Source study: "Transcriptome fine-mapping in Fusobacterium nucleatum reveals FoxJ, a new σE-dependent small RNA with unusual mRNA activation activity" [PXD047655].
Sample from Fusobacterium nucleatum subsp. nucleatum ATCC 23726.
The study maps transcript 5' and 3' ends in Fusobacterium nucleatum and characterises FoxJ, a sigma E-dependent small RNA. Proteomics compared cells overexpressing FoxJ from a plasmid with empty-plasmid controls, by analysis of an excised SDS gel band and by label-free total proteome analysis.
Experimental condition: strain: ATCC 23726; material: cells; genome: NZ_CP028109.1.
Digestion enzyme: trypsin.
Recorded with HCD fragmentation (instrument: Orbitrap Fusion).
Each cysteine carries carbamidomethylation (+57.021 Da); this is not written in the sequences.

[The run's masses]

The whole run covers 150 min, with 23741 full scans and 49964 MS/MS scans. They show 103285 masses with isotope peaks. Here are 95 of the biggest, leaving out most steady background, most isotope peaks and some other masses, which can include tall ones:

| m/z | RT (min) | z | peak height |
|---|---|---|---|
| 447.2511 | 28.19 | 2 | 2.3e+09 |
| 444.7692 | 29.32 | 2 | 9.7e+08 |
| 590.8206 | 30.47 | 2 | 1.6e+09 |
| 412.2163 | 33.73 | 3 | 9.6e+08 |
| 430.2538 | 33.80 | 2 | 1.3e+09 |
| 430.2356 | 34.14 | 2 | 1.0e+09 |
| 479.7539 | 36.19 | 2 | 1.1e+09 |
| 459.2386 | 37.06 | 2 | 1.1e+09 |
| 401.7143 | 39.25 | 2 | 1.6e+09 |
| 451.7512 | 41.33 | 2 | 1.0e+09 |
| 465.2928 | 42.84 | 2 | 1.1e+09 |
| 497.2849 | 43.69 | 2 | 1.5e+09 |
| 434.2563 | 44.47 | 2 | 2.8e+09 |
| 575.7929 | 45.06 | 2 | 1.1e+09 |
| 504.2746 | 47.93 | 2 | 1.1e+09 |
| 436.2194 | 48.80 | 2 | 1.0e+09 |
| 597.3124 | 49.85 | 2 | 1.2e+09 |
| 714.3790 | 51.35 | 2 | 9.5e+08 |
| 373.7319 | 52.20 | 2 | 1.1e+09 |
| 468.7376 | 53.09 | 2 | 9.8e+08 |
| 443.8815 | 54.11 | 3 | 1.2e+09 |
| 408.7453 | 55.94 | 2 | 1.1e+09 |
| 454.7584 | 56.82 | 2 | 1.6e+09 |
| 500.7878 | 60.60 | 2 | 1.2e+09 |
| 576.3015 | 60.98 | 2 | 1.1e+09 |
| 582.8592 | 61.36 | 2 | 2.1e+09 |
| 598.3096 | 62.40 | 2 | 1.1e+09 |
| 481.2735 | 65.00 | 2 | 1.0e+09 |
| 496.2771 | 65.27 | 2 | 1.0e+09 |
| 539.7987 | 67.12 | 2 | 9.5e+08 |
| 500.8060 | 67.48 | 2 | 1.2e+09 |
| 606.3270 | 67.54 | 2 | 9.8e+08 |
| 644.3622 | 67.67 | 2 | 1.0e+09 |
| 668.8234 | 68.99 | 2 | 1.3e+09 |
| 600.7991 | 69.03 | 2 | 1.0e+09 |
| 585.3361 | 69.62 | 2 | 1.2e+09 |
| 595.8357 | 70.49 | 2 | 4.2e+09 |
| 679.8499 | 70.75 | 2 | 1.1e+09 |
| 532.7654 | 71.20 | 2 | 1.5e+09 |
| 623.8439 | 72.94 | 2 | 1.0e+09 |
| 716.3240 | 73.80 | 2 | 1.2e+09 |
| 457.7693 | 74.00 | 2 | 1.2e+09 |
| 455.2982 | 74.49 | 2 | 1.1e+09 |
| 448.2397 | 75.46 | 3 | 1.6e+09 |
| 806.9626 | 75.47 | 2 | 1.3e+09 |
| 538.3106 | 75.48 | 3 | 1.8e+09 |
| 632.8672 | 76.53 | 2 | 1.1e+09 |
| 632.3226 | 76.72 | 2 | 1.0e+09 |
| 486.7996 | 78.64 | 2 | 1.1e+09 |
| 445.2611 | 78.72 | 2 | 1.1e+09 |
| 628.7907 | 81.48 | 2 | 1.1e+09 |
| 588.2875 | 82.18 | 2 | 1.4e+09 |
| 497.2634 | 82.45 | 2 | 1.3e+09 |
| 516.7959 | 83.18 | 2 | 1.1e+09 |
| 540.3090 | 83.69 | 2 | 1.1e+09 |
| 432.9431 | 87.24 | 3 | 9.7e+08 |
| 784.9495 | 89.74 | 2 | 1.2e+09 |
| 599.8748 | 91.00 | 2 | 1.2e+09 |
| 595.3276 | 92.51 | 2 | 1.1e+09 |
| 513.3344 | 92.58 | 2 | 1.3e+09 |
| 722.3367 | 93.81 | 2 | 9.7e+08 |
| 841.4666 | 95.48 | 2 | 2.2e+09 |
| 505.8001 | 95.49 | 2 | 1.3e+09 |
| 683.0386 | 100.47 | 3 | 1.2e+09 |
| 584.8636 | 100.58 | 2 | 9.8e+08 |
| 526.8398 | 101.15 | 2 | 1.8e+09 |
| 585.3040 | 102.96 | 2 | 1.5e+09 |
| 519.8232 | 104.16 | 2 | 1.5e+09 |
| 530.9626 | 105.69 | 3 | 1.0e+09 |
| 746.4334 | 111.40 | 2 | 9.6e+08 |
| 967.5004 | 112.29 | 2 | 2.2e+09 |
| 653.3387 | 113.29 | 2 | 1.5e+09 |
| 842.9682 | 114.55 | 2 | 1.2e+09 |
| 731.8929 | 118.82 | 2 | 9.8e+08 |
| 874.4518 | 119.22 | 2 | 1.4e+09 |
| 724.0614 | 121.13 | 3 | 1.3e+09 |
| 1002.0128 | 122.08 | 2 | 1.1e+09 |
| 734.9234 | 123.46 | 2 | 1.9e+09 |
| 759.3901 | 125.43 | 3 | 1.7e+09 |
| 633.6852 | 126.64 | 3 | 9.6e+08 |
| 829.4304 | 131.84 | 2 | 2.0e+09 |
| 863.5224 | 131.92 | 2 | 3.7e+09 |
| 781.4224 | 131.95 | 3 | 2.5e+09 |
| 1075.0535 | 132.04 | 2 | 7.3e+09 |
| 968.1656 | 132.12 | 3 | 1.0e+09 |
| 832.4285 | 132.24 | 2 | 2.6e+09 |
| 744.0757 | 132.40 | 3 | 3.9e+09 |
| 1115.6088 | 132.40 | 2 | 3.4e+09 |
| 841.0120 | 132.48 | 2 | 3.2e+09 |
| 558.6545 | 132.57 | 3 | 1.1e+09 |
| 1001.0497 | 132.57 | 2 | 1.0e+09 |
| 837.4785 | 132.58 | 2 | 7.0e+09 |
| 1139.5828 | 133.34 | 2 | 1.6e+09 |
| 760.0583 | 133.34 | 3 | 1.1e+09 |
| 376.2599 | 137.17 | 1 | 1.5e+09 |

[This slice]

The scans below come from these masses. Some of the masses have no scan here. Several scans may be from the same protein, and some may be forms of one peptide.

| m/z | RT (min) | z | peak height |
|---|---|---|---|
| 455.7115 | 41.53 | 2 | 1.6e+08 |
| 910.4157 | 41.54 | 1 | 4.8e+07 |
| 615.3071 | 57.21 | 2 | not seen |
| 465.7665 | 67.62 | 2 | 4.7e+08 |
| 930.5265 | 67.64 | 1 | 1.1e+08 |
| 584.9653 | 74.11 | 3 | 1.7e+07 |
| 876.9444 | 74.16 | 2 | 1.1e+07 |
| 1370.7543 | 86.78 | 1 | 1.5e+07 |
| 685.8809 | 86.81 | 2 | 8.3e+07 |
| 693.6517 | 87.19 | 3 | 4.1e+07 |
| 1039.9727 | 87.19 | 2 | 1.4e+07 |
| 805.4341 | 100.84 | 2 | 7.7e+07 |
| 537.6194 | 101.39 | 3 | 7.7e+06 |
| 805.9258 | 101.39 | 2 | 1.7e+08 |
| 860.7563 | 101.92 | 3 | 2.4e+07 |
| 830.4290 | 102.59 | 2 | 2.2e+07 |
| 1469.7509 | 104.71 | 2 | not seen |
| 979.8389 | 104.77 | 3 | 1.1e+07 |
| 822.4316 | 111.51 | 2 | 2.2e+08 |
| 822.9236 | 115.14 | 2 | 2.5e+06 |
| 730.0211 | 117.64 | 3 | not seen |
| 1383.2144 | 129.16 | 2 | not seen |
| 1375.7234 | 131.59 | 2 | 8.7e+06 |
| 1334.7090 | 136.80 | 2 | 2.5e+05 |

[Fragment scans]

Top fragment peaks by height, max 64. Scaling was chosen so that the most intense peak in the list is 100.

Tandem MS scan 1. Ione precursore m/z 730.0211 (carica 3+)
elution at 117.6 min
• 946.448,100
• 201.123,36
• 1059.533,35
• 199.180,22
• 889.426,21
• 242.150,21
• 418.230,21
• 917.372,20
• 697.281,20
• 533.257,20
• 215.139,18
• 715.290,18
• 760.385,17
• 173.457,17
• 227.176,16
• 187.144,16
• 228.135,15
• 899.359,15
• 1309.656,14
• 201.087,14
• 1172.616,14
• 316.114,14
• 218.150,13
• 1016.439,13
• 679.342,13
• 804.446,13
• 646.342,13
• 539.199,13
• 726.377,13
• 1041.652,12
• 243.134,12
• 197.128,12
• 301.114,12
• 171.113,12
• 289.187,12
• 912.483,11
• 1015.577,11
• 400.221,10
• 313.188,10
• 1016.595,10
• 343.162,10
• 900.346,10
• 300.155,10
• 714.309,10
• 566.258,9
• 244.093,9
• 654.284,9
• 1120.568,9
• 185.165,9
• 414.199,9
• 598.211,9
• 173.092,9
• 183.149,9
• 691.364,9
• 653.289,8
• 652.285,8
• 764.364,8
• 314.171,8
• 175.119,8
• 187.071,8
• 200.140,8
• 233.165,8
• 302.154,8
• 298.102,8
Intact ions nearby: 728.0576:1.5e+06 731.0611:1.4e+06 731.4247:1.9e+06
Possible peptides:
1. ENN(+0.98)EQVMAVLIGENLDEAAK (confidence 85%)
2. EN(+0.98)NEQVMAVLIGENLDEAAK (confidence 10%)
3. ENNEQ(+0.98)VMAVLIGENLDEAAK (confidence 5%)
Too few site-determining ions to place the modification firmly.
Assigned peaks for the first candidate:
m/z 171.113: AV internal
m/z 173.092: EA-CO internal
m/z 187.071: GE internal
m/z 199.180: LI-CO internal
m/z 200.140: y2-H2O
m/z 201.087: EA internal
m/z 201.123: y2-NH3
m/z 218.150: y2
m/z 227.176: LI internal
m/z 228.135: QV internal
m/z 244.093: b2
m/z 289.187: y3
m/z 298.102: DEA-H2O internal
m/z 300.155: IGE internal
m/z 301.114: GEN internal
m/z 302.154: VMA internal
m/z 316.114: DEA internal
m/z 343.162: NLD internal
m/z 400.221: y4-H2O
m/z 414.199: IGEN internal
m/z 418.230: y4
m/z 533.257: y5
m/z 598.211: b5-H2O
m/z 646.342: y6
m/z 697.281: b6-H2O
m/z 715.290: b6
m/z 760.385: y7
m/z 889.426: y8
m/z 899.359: b8-H2O
m/z 900.346: b8-NH3
m/z 917.372: b8
m/z 946.448: y9
m/z 1016.439: b9
m/z 1059.533: y10
m/z 1172.616: y11

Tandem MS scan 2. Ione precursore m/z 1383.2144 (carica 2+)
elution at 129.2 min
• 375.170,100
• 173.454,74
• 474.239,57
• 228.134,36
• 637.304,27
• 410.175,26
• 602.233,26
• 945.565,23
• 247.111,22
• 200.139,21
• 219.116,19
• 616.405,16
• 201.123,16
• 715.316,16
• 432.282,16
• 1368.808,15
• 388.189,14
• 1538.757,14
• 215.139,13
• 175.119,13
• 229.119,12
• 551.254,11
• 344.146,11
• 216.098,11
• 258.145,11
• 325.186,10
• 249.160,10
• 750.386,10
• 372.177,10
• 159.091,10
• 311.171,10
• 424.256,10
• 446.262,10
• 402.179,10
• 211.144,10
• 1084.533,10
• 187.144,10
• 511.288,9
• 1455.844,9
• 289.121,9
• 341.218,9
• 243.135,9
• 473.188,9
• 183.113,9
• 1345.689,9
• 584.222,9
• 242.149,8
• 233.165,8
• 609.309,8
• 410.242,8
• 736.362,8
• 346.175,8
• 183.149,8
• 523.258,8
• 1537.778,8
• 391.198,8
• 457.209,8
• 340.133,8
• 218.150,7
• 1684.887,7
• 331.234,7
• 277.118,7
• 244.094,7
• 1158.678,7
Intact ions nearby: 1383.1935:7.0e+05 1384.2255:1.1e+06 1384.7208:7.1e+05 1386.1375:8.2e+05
Possible peptides:
1. NIM(+15.99)VYIETTDNSPINVSLEALTLAK (confidence 99%)
Assigned peaks:
m/z 200.139: a2
m/z 201.123: y2-NH3
m/z 218.150: y2
m/z 228.134: b2
m/z 311.171: b3-CH4SO
m/z 325.186: PIN internal
m/z 331.234: y3
m/z 375.170: b3
m/z 410.175: M(+15.99)VY internal
m/z 410.242: b4-CH4SO
m/z 424.256: PINV internal
m/z 432.282: y4
m/z 457.209: b4-NH3
m/z 474.239: b4
m/z 511.288: PINVS internal
m/z 523.258: IM(+15.99)VY internal
m/z 609.309: a5
m/z 616.405: y6
m/z 637.304: b5
m/z 750.386: b6
m/z 945.565: y9
m/z 1158.678: y11
m/z 1368.808: y13
m/z 1455.844: y14

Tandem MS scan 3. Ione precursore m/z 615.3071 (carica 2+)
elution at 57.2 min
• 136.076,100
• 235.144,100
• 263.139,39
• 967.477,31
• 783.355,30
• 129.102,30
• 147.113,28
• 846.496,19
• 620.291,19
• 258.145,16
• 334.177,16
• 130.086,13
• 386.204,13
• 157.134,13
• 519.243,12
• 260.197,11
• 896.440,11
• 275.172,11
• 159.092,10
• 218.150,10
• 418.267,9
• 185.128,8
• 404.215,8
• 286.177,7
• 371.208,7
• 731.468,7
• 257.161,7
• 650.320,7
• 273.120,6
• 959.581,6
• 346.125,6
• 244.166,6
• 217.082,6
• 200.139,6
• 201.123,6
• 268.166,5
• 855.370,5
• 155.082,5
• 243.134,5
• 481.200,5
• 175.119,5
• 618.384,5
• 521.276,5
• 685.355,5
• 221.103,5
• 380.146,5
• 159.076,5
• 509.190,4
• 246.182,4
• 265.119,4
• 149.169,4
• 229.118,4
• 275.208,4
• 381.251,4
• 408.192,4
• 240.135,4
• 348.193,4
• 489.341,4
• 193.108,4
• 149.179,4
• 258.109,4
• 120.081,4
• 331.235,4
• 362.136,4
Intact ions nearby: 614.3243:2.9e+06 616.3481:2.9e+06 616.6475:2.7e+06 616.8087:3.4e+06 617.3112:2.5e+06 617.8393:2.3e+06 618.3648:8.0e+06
Possible peptides:
1. YVALYTDEQK (confidence 99%)
Assigned peaks:
m/z 129.102: y1-H2O
m/z 130.086: y1-NH3
m/z 136.076: Imm-Y
m/z 147.113: y1
m/z 157.134: AL-CO internal
m/z 185.128: AL internal
m/z 217.082: TD internal
m/z 235.144: a2
m/z 257.161: y2-H2O
m/z 258.109: EQ internal
m/z 258.145: y2-NH3
m/z 263.139: b2
m/z 265.119: YT internal
m/z 275.172: y2
m/z 334.177: b3
m/z 346.125: TDE internal
m/z 348.193: ALY internal
m/z 362.136: YTD-H2O internal
m/z 380.146: YTD internal
m/z 386.204: y3-H2O
m/z 404.215: y3
m/z 509.190: YTDE internal
m/z 519.243: y4
m/z 620.291: y5
m/z 783.355: y6
m/z 896.440: y7
m/z 967.477: y8

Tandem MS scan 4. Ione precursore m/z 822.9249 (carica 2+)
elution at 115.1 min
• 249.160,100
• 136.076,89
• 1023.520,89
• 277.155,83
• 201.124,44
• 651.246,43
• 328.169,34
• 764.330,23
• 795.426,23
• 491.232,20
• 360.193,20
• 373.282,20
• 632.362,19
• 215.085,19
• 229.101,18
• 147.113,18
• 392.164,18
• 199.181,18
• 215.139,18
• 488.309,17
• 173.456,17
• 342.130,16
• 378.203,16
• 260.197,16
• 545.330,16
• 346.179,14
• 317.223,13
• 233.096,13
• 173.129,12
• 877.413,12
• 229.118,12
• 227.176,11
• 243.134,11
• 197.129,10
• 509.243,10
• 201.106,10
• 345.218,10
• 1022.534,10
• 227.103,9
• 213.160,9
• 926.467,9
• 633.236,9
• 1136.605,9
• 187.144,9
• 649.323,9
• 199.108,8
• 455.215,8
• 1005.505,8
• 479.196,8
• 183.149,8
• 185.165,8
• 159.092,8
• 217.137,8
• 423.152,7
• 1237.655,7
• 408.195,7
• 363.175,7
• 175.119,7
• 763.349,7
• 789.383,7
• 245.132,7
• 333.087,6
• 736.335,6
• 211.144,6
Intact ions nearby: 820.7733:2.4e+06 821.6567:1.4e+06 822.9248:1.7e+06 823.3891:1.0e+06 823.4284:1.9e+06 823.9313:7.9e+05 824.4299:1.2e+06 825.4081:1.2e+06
Possible peptides:
1. YLMTLPMYSGN(+0.98)ILK (confidence 99%)
Assigned peaks:
m/z 136.076: Imm-Y
m/z 147.113: y1
m/z 183.149: LP-CO internal
m/z 187.144: TL-CO internal
m/z 197.129: TL-H2O internal
m/z 199.181: IL-CO internal
m/z 201.106: PM-CO internal
m/z 201.124: N(+0.98)I-CO internal
m/z 211.144: LP internal
m/z 215.085: MT-H2O internal
m/z 215.139: TL internal
m/z 217.137: LM-CO internal
m/z 227.176: IL internal
m/z 229.101: PM internal
m/z 229.118: N(+0.98)I internal
m/z 233.096: MT internal
m/z 245.132: LM internal
m/z 249.160: a2
m/z 260.197: y2
m/z 277.155: b2
m/z 328.169: LMT-H2O internal
m/z 346.179: LMT internal
m/z 373.282: y3
m/z 392.164: PMY internal
m/z 408.195: b3
m/z 423.152: YSGN(+0.98) internal
m/z 479.196: PMYS internal
m/z 488.309: y4
m/z 491.232: b4-H2O
m/z 509.243: b4
m/z 545.330: y5
m/z 632.362: y6
m/z 651.246: PMYSGN(+0.98) internal
m/z 795.426: y7
m/z 926.467: y8
m/z 1005.505: y9-H2O
m/z 1023.520: y9
m/z 1136.605: y10
m/z 1237.655: y11

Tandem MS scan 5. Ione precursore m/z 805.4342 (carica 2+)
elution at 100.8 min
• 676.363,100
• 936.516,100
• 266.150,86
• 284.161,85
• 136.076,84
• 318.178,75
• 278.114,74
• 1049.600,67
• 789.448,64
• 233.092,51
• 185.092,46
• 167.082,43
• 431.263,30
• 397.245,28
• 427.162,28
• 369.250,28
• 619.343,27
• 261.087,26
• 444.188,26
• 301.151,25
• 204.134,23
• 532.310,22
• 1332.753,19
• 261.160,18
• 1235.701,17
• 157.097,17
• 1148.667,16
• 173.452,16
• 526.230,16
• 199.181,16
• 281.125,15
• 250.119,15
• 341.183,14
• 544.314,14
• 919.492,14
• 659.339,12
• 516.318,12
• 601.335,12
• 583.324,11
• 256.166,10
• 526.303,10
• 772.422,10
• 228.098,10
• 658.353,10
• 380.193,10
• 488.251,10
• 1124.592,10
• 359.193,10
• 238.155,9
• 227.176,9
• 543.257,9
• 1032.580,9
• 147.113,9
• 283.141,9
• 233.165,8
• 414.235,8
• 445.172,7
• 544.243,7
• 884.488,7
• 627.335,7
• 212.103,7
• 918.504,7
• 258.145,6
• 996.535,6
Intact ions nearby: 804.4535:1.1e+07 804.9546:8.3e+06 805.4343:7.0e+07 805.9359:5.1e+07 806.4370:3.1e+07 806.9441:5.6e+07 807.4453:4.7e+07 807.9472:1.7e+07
Possible peptides:
1. YNPSVIFLGSTINGK (confidence 85%)
2. YNPSVIFLGSTLNGK (confidence 10%)
I/L variants: identical fragment masses.
Assigned peaks for the first candidate:
m/z 136.076: Imm-Y
m/z 147.113: y1
m/z 157.097: PS-CO internal
m/z 167.082: PS-H2O internal
m/z 185.092: PS internal
m/z 204.134: y2
m/z 212.103: NP internal
m/z 233.165: IF-CO internal
m/z 250.119: a2
m/z 258.145: LGS internal
m/z 261.087: b2-NH3
m/z 261.160: IF internal
m/z 266.150: PSV-H2O internal
m/z 278.114: b2
m/z 284.161: PSV internal
m/z 301.151: y3-NH3
m/z 318.178: y3
m/z 359.193: LGST internal
m/z 397.245: PSVI internal
m/z 414.235: y4-NH3
m/z 431.263: y4
m/z 444.188: b4-H2O
m/z 445.172: b4-NH3
m/z 532.310: y5
m/z 543.257: b5-H2O
m/z 544.243: b5-NH3
m/z 544.314: PSVIF internal
m/z 601.335: y6-H2O
m/z 619.343: y6
m/z 658.353: y7-H2O
m/z 659.339: y7-NH3
m/z 676.363: y7
m/z 772.422: y8-NH3
m/z 789.448: y8
m/z 918.504: y9-H2O
m/z 919.492: y9-NH3
m/z 936.516: y9
m/z 1032.580: y10-NH3
m/z 1049.600: y10
m/z 1148.667: y11
m/z 1235.701: y12
m/z 1332.753: y13

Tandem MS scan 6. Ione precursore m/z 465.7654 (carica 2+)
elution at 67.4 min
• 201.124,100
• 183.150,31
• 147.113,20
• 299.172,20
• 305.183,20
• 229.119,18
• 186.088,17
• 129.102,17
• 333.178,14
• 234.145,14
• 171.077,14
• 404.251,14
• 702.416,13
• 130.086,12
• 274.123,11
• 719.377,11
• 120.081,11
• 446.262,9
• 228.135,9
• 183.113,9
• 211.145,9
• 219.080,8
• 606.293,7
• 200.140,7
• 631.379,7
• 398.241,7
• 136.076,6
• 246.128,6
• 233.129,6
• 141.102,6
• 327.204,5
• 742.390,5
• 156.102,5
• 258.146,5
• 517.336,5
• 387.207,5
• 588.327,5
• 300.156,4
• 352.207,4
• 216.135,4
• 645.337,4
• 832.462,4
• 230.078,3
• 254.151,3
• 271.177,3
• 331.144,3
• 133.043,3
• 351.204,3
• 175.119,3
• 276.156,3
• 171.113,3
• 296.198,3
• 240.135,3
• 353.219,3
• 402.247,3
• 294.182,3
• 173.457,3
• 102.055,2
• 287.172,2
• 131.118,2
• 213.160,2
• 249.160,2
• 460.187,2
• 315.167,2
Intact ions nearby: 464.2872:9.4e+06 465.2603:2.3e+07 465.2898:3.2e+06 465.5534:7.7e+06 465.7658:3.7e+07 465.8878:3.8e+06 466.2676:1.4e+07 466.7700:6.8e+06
Possible peptides:
1. DLANIVASK (confidence 99%)
Assigned peaks:
m/z 129.102: y1-H2O
m/z 130.086: y1-NH3
m/z 147.113: y1
m/z 171.113: VA internal
m/z 186.088: AN internal
m/z 200.140: NI-CO internal
m/z 201.124: a2
m/z 213.160: IV internal
m/z 216.135: y2-H2O
m/z 228.135: NI internal
m/z 229.119: b2
m/z 234.145: y2
m/z 240.135: VAS-H2O internal
m/z 258.146: VAS internal
m/z 287.172: y3-H2O
m/z 299.172: LAN internal
m/z 300.156: b3
m/z 305.183: y3
m/z 327.204: NIV internal
m/z 398.241: ANIV internal
m/z 404.251: y4
m/z 517.336: y5
m/z 631.379: y6
m/z 702.416: y7

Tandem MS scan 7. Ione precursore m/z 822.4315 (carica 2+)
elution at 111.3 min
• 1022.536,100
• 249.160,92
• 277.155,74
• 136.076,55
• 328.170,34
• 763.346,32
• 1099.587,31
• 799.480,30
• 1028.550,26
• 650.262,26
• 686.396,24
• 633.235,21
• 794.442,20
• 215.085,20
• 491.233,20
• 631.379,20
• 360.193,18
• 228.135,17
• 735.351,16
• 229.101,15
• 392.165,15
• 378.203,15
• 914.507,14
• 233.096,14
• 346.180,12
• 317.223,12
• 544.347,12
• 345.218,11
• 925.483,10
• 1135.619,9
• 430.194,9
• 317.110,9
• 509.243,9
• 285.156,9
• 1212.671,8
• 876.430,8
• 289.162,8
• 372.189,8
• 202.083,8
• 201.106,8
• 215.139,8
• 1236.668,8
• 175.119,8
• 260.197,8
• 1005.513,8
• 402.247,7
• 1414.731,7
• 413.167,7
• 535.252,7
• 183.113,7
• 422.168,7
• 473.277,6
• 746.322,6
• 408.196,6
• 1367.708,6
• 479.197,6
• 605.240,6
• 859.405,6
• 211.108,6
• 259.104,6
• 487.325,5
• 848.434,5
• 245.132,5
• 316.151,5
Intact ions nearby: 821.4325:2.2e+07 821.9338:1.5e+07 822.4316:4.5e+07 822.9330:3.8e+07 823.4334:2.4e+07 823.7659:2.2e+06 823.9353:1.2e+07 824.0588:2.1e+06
Against scan 4, the neutral mass is about 0.99 Da lighter. The peaks in common include that scan's b2, b3, b4 and y2. Moved by the same mass: scan 4's y4 to 487.325, y5 to 544.347, y6 to 631.379, y7 to 794.442, y8 to 925.483.
Possible peptides:
1. YLMTLPMYSGNILK (confidence 99%)
Assigned peaks:
m/z 136.076: Imm-Y
m/z 201.106: PM-CO internal
m/z 215.085: MT-H2O internal
m/z 215.139: TL internal
m/z 228.135: NI internal
m/z 229.101: PM internal
m/z 233.096: MT internal
m/z 245.132: LM internal
m/z 249.160: a2
m/z 259.104: SGN internal
m/z 260.197: y2
m/z 277.155: b2
m/z 285.156: GNI internal
m/z 328.170: LMT-H2O internal
m/z 346.180: LMT internal
m/z 372.189: SGNI internal
m/z 392.165: PMY internal
m/z 408.196: b3
m/z 422.168: YSGN internal
m/z 479.197: PMYS internal
m/z 487.325: y4
m/z 491.233: b4-H2O
m/z 509.243: b4
m/z 544.347: y5
m/z 631.379: y6
m/z 650.262: PMYSGN internal
m/z 794.442: y7
m/z 925.483: y8
m/z 1005.513: y9-NH3
m/z 1022.536: y9
m/z 1135.619: y10
m/z 1236.668: y11
m/z 1367.708: y12

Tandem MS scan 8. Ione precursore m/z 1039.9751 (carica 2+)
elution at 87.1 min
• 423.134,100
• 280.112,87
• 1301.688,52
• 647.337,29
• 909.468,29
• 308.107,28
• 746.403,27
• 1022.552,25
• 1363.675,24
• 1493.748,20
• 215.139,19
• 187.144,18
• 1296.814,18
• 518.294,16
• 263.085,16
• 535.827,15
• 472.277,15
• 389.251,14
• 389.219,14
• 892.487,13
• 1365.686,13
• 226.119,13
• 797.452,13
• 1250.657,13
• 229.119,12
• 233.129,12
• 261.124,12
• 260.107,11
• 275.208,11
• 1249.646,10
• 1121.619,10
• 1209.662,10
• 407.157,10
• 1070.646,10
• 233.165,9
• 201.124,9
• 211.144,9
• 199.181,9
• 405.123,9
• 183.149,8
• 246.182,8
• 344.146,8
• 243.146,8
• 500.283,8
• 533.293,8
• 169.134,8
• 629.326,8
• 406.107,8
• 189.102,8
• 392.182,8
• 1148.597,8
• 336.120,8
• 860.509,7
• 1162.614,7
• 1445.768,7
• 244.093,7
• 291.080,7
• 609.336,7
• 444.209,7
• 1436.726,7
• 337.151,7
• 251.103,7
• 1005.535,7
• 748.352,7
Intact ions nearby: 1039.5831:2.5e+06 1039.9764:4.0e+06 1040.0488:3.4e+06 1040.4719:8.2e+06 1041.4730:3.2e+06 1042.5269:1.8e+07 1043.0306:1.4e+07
Possible peptides:
1. CFDYGADEVLYVEENKK (confidence 99%)
Assigned peaks:
m/z 201.124: EV-CO internal
m/z 229.119: EV internal
m/z 243.146: NK internal
m/z 244.093: EN internal
m/z 275.208: y2
m/z 280.112: a2
m/z 308.107: b2
m/z 336.120: DYG internal
m/z 344.146: DEV internal
m/z 389.251: y3
m/z 392.182: YVE internal
m/z 405.123: b3-H2O
m/z 407.157: DYGA internal
m/z 423.134: b3
m/z 500.283: y4-H2O
m/z 518.294: y4
m/z 629.326: y5-H2O
m/z 647.337: y5
m/z 746.403: y6
m/z 909.468: y7
m/z 1005.535: y8-NH3
m/z 1022.552: y8
m/z 1121.619: y9
m/z 1250.657: y10
m/z 1365.686: y11
m/z 1436.726: y12
m/z 1493.748: y13

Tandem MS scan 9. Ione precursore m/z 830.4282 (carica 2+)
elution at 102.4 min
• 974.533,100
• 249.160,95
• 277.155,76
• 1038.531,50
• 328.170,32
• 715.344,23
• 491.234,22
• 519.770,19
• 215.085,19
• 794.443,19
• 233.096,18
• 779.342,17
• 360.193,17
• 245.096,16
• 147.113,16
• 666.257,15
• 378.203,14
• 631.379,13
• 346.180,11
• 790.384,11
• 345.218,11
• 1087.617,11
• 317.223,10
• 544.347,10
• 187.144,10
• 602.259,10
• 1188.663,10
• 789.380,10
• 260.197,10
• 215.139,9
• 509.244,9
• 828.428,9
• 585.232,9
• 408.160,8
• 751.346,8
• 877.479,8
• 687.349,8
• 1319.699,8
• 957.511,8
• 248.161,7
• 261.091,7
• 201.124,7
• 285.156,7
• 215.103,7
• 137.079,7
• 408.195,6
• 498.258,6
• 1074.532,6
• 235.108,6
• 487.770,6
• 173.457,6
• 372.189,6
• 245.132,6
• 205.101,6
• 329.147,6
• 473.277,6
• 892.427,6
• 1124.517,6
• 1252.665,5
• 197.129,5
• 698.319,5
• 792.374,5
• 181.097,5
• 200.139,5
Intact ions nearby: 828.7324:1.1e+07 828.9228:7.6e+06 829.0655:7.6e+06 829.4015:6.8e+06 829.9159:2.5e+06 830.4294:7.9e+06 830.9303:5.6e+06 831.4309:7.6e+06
Relative to scan 7, this peptide measures about 15.99 Da heavier. Shared peaks include scan 7's b2, b3, b4, y2, y5, y6 and y7. Shifted by that mass: that scan's y9 to 1038.531, y11 to 1252.665.
Possible peptides:
1. YLMTLPM(+15.99)YSGNILK (confidence 99%)
Assigned peaks:
m/z 147.113: y1
m/z 249.160: a2
m/z 260.197: y2
m/z 277.155: b2
m/z 285.156: GNI internal
m/z 328.170: LMT-H2O internal
m/z 346.180: LMT internal
m/z 372.189: SGNI internal
m/z 408.160: PM(+15.99)Y internal
m/z 408.195: b3
m/z 487.770: y9-CH4SO²⁺
m/z 491.234: b4-H2O
m/z 509.244: b4
m/z 519.770: y9²⁺
m/z 544.347: y5
m/z 631.379: y6
m/z 666.257: PM(+15.99)YSGN internal
m/z 794.443: y7
m/z 877.479: y8-CH4SO
m/z 974.533: y9-CH4SO
m/z 1038.531: y9
m/z 1087.617: y10-CH4SO
m/z 1188.663: y11-CH4SO
m/z 1252.665: y11
m/z 1319.699: y12-CH4SO

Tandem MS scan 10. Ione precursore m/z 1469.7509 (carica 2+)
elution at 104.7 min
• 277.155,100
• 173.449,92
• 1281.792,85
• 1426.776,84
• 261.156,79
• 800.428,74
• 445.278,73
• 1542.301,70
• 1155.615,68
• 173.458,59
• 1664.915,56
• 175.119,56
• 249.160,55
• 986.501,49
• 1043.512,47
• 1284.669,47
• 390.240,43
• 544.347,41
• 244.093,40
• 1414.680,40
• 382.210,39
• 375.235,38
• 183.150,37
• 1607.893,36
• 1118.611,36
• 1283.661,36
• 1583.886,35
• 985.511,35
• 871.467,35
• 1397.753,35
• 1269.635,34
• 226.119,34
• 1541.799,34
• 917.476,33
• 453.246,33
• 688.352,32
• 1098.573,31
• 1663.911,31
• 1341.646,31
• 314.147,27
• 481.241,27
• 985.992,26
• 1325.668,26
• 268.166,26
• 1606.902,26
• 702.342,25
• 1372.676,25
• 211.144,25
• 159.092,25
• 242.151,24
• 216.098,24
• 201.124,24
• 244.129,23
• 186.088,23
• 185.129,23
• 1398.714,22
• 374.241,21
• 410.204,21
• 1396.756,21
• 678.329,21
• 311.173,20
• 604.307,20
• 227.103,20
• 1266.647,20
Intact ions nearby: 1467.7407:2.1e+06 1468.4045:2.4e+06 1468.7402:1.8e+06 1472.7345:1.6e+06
Possible peptides:
1. LYIACGISGATQHVSGIMGSNYIVAINK via the M+1 peak (confidence 80%)
2. LYIACGISGATQHVSGIMGSN(+0.98)YIVAINK (confidence 5%)
Either deamidation, or the instrument picked a heavier isotope.
Assigned peaks for the first candidate:
m/z 244.129: y2-NH3
m/z 249.160: a2
m/z 261.156: y2
m/z 277.155: b2
m/z 374.241: y3
m/z 390.240: b3
m/z 445.278: y4
m/z 544.347: y5
m/z 678.329: b6
m/z 1372.676: b13

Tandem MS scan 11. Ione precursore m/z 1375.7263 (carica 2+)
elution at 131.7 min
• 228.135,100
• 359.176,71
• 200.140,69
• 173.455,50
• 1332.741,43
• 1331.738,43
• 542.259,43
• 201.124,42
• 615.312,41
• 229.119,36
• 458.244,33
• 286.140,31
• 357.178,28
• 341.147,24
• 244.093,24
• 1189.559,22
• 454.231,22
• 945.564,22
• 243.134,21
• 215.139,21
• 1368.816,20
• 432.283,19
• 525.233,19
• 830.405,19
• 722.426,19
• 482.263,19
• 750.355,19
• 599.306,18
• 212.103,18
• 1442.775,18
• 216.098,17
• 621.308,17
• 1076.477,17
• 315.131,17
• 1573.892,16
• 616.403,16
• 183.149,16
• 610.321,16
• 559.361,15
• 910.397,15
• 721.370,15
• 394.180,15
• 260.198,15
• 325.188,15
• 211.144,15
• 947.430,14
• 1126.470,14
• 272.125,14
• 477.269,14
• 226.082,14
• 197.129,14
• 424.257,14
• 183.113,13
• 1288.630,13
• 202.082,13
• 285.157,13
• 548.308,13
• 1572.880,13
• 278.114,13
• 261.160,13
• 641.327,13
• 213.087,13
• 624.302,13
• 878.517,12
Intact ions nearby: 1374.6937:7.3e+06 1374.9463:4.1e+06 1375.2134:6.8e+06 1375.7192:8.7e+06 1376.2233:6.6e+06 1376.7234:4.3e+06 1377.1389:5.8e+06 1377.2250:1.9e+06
Possible peptides:
1. NIMVYIETTDNSPINVSLEALTLAK via the M+1 peak (confidence 85%)
2. another sequence or form (confidence 15%)
Assigned peaks:
m/z 200.140: a2
m/z 201.124: y2-NH3
m/z 228.135: b2
m/z 325.188: PIN internal
m/z 359.176: b3
m/z 394.180: MVY internal
m/z 424.257: PINV internal
m/z 432.283: y4
m/z 458.244: b4
m/z 616.403: y6
m/z 621.308: b5
m/z 945.564: y9
m/z 1368.816: y13

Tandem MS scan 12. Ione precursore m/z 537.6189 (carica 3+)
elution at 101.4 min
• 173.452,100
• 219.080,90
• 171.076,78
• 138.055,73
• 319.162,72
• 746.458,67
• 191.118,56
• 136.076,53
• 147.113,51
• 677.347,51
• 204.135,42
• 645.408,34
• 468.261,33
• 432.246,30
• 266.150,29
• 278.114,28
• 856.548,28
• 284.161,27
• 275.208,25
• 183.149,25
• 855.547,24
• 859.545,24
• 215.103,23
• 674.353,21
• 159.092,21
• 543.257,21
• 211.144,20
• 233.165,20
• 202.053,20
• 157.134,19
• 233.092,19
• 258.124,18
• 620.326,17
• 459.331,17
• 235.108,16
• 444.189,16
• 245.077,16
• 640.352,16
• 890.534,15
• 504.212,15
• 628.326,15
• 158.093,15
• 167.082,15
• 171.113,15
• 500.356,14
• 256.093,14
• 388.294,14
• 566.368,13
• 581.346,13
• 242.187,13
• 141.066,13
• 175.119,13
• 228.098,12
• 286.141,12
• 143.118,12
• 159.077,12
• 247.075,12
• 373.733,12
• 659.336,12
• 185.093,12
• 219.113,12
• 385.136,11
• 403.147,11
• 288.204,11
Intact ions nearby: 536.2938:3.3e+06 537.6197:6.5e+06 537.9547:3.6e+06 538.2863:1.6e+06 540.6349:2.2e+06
Compared with scan 5, this peptide measures about 0.98 Da heavier. The peaks in common include scan 5's b2, y1 and y2. Shifted by that mass: scan 5's y3 to 319.162, y4 to 432.246, y6 to 620.326, y7 to 677.347.
Possible peptides:
1. YNPSVIFLGSTIN(+0.98)GK (confidence 85%)
2. YNPSVIFLGSTLN(+0.98)GK (confidence 15%)
I/L variants: identical fragment masses.
Assigned peaks for the first candidate:
m/z 136.076: Imm-Y
m/z 147.113: y1
m/z 204.135: y2
m/z 266.150: PSV-H2O internal
m/z 278.114: b2
m/z 284.161: PSV internal
m/z 286.141: IN(+0.98)G internal
m/z 319.162: y3
m/z 432.246: y4
m/z 444.189: b4-H2O
m/z 543.257: b5-H2O
m/z 620.326: y6
m/z 659.336: y7-H2O
m/z 674.353: b6
m/z 677.347: y7

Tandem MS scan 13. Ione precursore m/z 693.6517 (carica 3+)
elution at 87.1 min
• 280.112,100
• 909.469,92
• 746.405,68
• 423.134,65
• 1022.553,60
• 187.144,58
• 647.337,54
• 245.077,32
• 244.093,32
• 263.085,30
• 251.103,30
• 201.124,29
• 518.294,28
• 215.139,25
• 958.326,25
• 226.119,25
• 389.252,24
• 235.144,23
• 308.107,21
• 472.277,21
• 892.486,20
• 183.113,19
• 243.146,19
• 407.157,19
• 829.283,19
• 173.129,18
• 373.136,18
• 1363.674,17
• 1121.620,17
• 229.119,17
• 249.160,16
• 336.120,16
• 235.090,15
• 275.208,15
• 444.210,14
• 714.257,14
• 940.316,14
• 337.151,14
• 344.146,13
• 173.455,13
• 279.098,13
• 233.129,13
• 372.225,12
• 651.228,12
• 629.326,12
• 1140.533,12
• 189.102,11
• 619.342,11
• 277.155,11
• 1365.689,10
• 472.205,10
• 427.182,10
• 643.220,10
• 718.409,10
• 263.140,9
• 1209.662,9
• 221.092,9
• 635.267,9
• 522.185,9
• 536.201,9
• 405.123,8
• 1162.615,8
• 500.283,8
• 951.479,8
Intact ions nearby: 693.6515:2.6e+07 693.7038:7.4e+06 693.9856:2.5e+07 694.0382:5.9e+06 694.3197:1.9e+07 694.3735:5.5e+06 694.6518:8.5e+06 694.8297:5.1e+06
The same neutral mass as scan 8, at another charge and at about the same time. Recurring here: scan 8's y3, y4, y5, y6, y7, y8, y9 and y11.
Possible peptides:
1. CFDYGADEVLYVEENKK (confidence 99%)
Assigned peaks:
m/z 201.124: EV-CO internal
m/z 221.092: YG internal
m/z 229.119: EV internal
m/z 235.144: YV-CO internal
m/z 243.146: NK internal
m/z 244.093: EN internal
m/z 245.077: DE internal
m/z 249.160: LY-CO internal
m/z 251.103: DY-CO internal
m/z 263.140: YV internal
m/z 275.208: y2
m/z 277.155: LY internal
m/z 279.098: DY internal
m/z 280.112: a2
m/z 308.107: b2
m/z 336.120: DYG internal
m/z 344.146: DEV internal
m/z 372.225: y3-NH3
m/z 373.136: EEN internal
m/z 389.252: y3
m/z 405.123: b3-H2O
m/z 407.157: DYGA internal
m/z 423.134: b3
m/z 472.205: VEEN internal
m/z 500.283: y4-H2O
m/z 518.294: y4
m/z 629.326: y5-H2O
m/z 643.220: b5
m/z 647.337: y5
m/z 714.257: b6
m/z 746.405: y6
m/z 829.283: b7
m/z 909.469: y7
m/z 940.316: b8-H2O
m/z 958.326: b8
m/z 1022.553: y8
m/z 1121.620: y9
m/z 1365.689: y11

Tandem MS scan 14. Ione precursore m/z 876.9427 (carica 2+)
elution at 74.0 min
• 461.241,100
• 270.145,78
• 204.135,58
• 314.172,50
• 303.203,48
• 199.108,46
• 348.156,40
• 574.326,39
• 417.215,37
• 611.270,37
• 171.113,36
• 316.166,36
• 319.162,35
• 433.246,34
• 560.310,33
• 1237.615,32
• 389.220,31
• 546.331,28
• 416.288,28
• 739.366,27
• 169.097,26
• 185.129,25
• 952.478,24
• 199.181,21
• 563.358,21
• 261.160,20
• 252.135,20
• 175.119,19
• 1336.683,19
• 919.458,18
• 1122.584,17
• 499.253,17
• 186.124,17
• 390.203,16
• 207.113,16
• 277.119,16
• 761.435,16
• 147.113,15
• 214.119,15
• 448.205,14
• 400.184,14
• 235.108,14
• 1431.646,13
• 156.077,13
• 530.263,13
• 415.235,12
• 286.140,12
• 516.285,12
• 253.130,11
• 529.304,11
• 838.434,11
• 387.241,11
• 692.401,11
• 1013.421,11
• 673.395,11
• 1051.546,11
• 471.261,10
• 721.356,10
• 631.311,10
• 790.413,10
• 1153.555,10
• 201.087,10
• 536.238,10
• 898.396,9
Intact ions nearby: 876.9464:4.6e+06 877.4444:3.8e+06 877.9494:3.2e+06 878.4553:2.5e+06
Possible peptides:
1. TPAFVDAVNVKYEN(+0.98)GK (confidence 99%)
Assigned peaks:
m/z 147.113: y1
m/z 171.113: a2
m/z 186.124: y2-H2O
m/z 199.108: b2
m/z 204.135: y2
m/z 252.135: b3-H2O
m/z 270.145: b3
m/z 286.140: VDA internal
m/z 316.166: PAF internal
m/z 319.162: y3
m/z 389.220: a4
m/z 400.184: DAVN internal
m/z 415.235: PAFV internal
m/z 417.215: b4
m/z 448.205: y4
m/z 516.285: b5
m/z 530.263: PAFVD internal
m/z 536.238: KYEN(+0.98) internal
m/z 611.270: y5
m/z 631.311: b6
m/z 721.356: y6-H2O
m/z 739.366: y6
m/z 838.434: y7
m/z 952.478: y8
m/z 1051.546: y9
m/z 1122.584: y10
m/z 1237.615: y11
m/z 1336.683: y12

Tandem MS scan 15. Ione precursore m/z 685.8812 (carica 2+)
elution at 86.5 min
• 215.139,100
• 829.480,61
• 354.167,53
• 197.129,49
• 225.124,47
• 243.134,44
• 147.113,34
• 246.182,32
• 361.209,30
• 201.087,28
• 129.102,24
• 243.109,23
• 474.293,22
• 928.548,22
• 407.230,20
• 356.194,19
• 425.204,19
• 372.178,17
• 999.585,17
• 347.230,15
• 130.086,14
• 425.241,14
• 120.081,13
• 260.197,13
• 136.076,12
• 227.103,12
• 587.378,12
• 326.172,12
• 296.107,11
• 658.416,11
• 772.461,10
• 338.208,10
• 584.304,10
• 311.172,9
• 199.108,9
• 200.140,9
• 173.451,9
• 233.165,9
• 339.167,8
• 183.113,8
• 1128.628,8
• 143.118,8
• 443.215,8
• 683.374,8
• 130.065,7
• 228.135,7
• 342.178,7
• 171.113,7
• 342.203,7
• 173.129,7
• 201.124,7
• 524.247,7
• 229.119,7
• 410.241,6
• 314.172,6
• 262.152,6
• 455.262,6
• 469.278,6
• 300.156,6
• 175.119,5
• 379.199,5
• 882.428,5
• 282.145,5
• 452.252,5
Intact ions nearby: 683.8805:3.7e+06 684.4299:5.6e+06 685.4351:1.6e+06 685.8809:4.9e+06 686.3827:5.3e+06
Possible peptides:
1. ELEAVGNALIDVK (confidence 99%)
Assigned peaks:
m/z 129.102: y1-H2O
m/z 130.086: y1-NH3
m/z 143.118: AV-CO internal
m/z 147.113: y1
m/z 171.113: AV internal
m/z 201.087: EA internal
m/z 201.124: ID-CO internal
m/z 215.139: a2
m/z 225.124: b2-H2O
m/z 228.135: AVG internal
m/z 229.119: ID internal
m/z 243.109: GNA internal
m/z 243.134: b2
m/z 246.182: y2
m/z 282.145: EAV-H2O internal
m/z 300.156: EAV internal
m/z 314.172: LEA internal
m/z 342.178: AVGN internal
m/z 342.203: LID internal
m/z 354.167: b3-H2O
m/z 356.194: GNAL internal
m/z 361.209: y3
m/z 372.178: b3
m/z 425.204: b4-H2O
m/z 443.215: b4
m/z 474.293: y4
m/z 587.378: y5
m/z 658.416: y6
m/z 772.461: y7
m/z 829.480: y8
m/z 928.548: y9
m/z 999.585: y10
m/z 1128.628: y11

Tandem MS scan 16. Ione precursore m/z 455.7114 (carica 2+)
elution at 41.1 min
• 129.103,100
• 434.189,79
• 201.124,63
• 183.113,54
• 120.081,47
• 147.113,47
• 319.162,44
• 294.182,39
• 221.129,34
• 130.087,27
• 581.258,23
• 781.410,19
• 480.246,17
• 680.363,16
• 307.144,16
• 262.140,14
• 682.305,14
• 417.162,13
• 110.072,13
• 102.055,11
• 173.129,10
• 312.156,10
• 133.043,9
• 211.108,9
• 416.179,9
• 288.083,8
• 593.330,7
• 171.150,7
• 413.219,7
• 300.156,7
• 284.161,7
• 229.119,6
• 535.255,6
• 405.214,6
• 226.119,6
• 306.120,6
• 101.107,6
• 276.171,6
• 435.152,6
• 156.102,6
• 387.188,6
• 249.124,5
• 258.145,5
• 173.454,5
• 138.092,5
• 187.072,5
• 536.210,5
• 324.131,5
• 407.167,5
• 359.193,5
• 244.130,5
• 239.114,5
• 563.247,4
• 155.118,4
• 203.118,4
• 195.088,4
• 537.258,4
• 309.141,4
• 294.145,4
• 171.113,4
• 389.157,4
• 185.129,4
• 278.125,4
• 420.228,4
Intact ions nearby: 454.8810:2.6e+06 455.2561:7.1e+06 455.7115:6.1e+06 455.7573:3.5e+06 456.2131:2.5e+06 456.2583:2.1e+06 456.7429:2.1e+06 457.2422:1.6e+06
Possible peptides:
1. EVTFDGDK (confidence 99%)
Assigned peaks:
m/z 101.107: Imm-K
m/z 102.055: a1
m/z 120.081: Imm-F
m/z 129.103: y1-H2O
m/z 130.087: y1-NH3
m/z 147.113: y1
m/z 201.124: a2
m/z 211.108: b2-H2O
m/z 221.129: TF-CO internal
m/z 229.119: b2
m/z 244.130: y2-H2O
m/z 249.124: TF internal
m/z 262.140: y2
m/z 288.083: DGD internal
m/z 312.156: b3-H2O
m/z 319.162: y3
m/z 416.179: y4-H2O
m/z 417.162: y4-NH3
m/z 434.189: y4
m/z 435.152: FDGD internal
m/z 563.247: y5-H2O
m/z 581.258: y5
m/z 682.305: y6
Probable co-eluting peptide: KTSLGEFK, charge 2, m/z 455.26; its peaks: y2 294.182, y4 480.246, y5 593.330, y6 680.363, y7 781.410

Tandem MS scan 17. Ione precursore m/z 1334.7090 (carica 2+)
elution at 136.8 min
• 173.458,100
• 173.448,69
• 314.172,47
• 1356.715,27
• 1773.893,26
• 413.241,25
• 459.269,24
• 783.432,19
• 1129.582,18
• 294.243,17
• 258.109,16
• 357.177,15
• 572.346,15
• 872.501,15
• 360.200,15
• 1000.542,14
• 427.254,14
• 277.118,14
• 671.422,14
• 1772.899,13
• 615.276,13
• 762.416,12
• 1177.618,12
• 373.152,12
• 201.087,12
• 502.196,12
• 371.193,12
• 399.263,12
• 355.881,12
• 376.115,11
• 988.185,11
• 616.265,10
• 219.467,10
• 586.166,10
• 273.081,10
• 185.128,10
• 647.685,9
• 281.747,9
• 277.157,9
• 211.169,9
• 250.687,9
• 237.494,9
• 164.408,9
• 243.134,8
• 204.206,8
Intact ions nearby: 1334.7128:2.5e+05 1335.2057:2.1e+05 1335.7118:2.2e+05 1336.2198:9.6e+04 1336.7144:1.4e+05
Possible peptides:
1. IAEIVQEISETVNLEEAEVIVAGGR (confidence 99%)
Assigned peaks:
m/z 185.128: b2
m/z 314.172: b3
m/z 357.177: VQE internal
m/z 360.200: y4
m/z 371.193: QEI internal
m/z 399.263: a4
m/z 413.241: AEIV internal
m/z 427.254: b4
m/z 459.269: y5
m/z 572.346: y6
m/z 671.422: y7
m/z 783.432: b7
m/z 1000.542: y10
m/z 1129.582: y11
m/z 1356.715: y13
m/z 1772.899: y17
m/z 1773.893: y17 isotope

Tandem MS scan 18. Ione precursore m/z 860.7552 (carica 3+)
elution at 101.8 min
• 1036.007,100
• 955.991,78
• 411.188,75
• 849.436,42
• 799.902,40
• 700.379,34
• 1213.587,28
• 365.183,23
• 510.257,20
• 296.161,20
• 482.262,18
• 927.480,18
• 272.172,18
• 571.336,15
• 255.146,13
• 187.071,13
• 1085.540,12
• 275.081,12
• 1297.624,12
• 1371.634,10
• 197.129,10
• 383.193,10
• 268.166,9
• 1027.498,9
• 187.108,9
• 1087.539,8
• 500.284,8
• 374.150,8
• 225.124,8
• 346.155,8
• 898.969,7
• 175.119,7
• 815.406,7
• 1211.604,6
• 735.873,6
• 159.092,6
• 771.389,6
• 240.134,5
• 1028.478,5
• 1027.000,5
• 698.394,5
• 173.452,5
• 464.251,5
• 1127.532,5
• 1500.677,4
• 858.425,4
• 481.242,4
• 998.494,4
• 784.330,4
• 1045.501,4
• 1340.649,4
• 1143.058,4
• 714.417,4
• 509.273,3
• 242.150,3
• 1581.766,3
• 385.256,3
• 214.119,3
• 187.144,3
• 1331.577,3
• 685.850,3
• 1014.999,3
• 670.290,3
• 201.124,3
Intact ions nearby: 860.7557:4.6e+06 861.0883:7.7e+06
Possible peptides:
1. (-17.03)-QLADVCGGVVGATRPATEDEWIPR (confidence 99%)
Assigned peaks:
m/z 159.092: Imm-W
m/z 175.119: y1
m/z 187.071: AD internal
m/z 197.129: a2
m/z 214.119: GGV internal
m/z 225.124: b2
m/z 255.146: y2-NH3
m/z 268.166: a3
m/z 272.172: y2
m/z 275.081: CGG internal
m/z 296.161: b3
m/z 374.150: VCGG internal
m/z 383.193: a4
m/z 385.256: y3
m/z 411.188: b4
m/z 482.262: a5
m/z 510.257: b5
m/z 571.336: y4
m/z 670.290: b6
m/z 700.379: y5
m/z 735.873: y12²⁺
m/z 771.389: y13²⁺
m/z 784.330: b8
m/z 799.902: y14²⁺
m/z 815.406: y6
m/z 849.436: y15²⁺
m/z 898.969: y16²⁺
m/z 927.480: y17²⁺
m/z 955.991: y18²⁺
m/z 1027.000: y19-H2O²⁺
m/z 1027.498: y19-H2O²⁺ isotope
m/z 1028.478: y8-NH3
m/z 1036.007: y19²⁺
m/z 1045.501: y8
m/z 1085.540: y20²⁺
m/z 1143.058: y21²⁺
m/z 1213.587: y10
m/z 1581.766: y14-NH3

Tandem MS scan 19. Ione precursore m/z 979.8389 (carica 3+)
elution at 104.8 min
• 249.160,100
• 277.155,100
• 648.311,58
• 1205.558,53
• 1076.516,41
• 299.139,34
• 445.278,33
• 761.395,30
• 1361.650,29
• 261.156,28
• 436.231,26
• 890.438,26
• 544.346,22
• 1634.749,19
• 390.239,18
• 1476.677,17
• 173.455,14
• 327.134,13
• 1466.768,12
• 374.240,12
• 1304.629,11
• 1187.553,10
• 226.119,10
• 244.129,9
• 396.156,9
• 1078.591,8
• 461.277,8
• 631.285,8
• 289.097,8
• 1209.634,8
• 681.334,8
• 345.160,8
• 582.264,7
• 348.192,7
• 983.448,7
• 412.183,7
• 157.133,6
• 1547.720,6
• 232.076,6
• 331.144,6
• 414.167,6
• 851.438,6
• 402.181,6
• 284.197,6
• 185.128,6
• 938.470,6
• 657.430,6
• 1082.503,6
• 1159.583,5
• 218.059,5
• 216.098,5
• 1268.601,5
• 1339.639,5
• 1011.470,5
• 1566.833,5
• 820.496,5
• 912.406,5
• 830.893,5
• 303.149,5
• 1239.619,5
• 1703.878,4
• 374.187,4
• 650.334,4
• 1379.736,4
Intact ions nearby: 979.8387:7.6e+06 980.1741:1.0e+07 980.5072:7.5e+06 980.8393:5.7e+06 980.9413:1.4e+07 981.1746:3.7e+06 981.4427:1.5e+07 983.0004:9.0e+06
Possible peptides:
1. LYIACGISGATQHVSGIMGSNYIVAINK (confidence 90%)
Assigned peaks:
m/z 216.098: SGA internal
m/z 244.129: y2-NH3
m/z 249.160: a2
m/z 261.156: y2
m/z 277.155: b2
m/z 284.197: IVA internal
m/z 289.097: ACG internal
m/z 331.144: CGI internal
m/z 345.160: IAC internal
m/z 348.192: YIA internal
m/z 374.240: y3
m/z 390.239: b3
m/z 402.181: IACG internal
m/z 445.278: y4
m/z 461.277: b4
m/z 544.346: y5
m/z 657.430: y6
m/z 820.496: y7
m/z 1078.591: y10
m/z 1209.634: y11
m/z 1379.736: y13
m/z 1466.768: y14

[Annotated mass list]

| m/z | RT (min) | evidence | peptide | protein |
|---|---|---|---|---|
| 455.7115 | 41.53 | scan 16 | EVTFDGDK | etfA |
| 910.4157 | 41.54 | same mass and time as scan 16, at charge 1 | EVTFDGDK | etfA |
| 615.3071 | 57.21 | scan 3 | YVALYTDEQK | wcfS |
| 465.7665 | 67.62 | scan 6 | DLANIVASK | etfA |
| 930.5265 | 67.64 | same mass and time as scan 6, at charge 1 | DLANIVASK | etfA |
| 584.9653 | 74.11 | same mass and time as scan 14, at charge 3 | TPAFVDAVNVKYEN(+0.98)GK | etfA |
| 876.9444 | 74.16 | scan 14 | TPAFVDAVNVKYEN(+0.98)GK | etfA |
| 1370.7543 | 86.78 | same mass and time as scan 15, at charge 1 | ELEAVGNALIDVK | etfA |
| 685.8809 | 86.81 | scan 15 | ELEAVGNALIDVK | etfA |
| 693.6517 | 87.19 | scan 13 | CFDYGADEVLYVEENKK | etfA |
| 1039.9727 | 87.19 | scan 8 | CFDYGADEVLYVEENKK | etfA |
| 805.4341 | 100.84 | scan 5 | YNPSVIFLGSTINGK | etfA |
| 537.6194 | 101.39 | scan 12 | YNPSVIFLGSTIN(+0.98)GK | etfA |
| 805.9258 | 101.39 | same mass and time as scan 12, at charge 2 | YNPSVIFLGSTIN(+0.98)GK | etfA |
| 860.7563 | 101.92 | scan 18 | (-17.03)-QLADVCGGVVGATRPATEDEWIPR | etfA |
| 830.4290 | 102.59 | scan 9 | YLMTLPM(+15.99)YSGNILK | etfA |
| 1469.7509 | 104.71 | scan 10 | LYIACGISGATQHVSGIMGSNYIVAINK via the M+1 peak (uncertain) | etfA |
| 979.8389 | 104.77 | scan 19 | LYIACGISGATQHVSGIMGSNYIVAINK | etfA |
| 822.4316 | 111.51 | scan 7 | YLMTLPMYSGNILK | etfA |
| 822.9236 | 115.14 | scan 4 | YLMTLPMYSGN(+0.98)ILK | etfA |
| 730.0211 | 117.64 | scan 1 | ENN(+0.98)EQVMAVLIGENLDEAAK (site uncertain) | etfA |
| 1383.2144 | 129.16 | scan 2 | NIM(+15.99)VYIETTDNSPINVSLEALTLAK | etfA |
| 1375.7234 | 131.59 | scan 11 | NIMVYIETTDNSPINVSLEALTLAK via the M+1 peak | etfA |
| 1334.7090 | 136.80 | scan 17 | IAEIVQEISETVNLEEAEVIVAGGR | etfA |

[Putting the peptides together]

- Scans 1, 2, 4, 5, 6, 7, 8, 9, 10, 11, 12, 13, 14, 15, 16, 17, 18 and 19: 12 peptides of Electron transfer flavoprotein FAD-binding domain protein (etfA, D5REL1). These scans cover residues 4-28, 33-52, 54-83, 86-109, 112-149, 187-211, 224-247 and 262-289 of its 323 residues.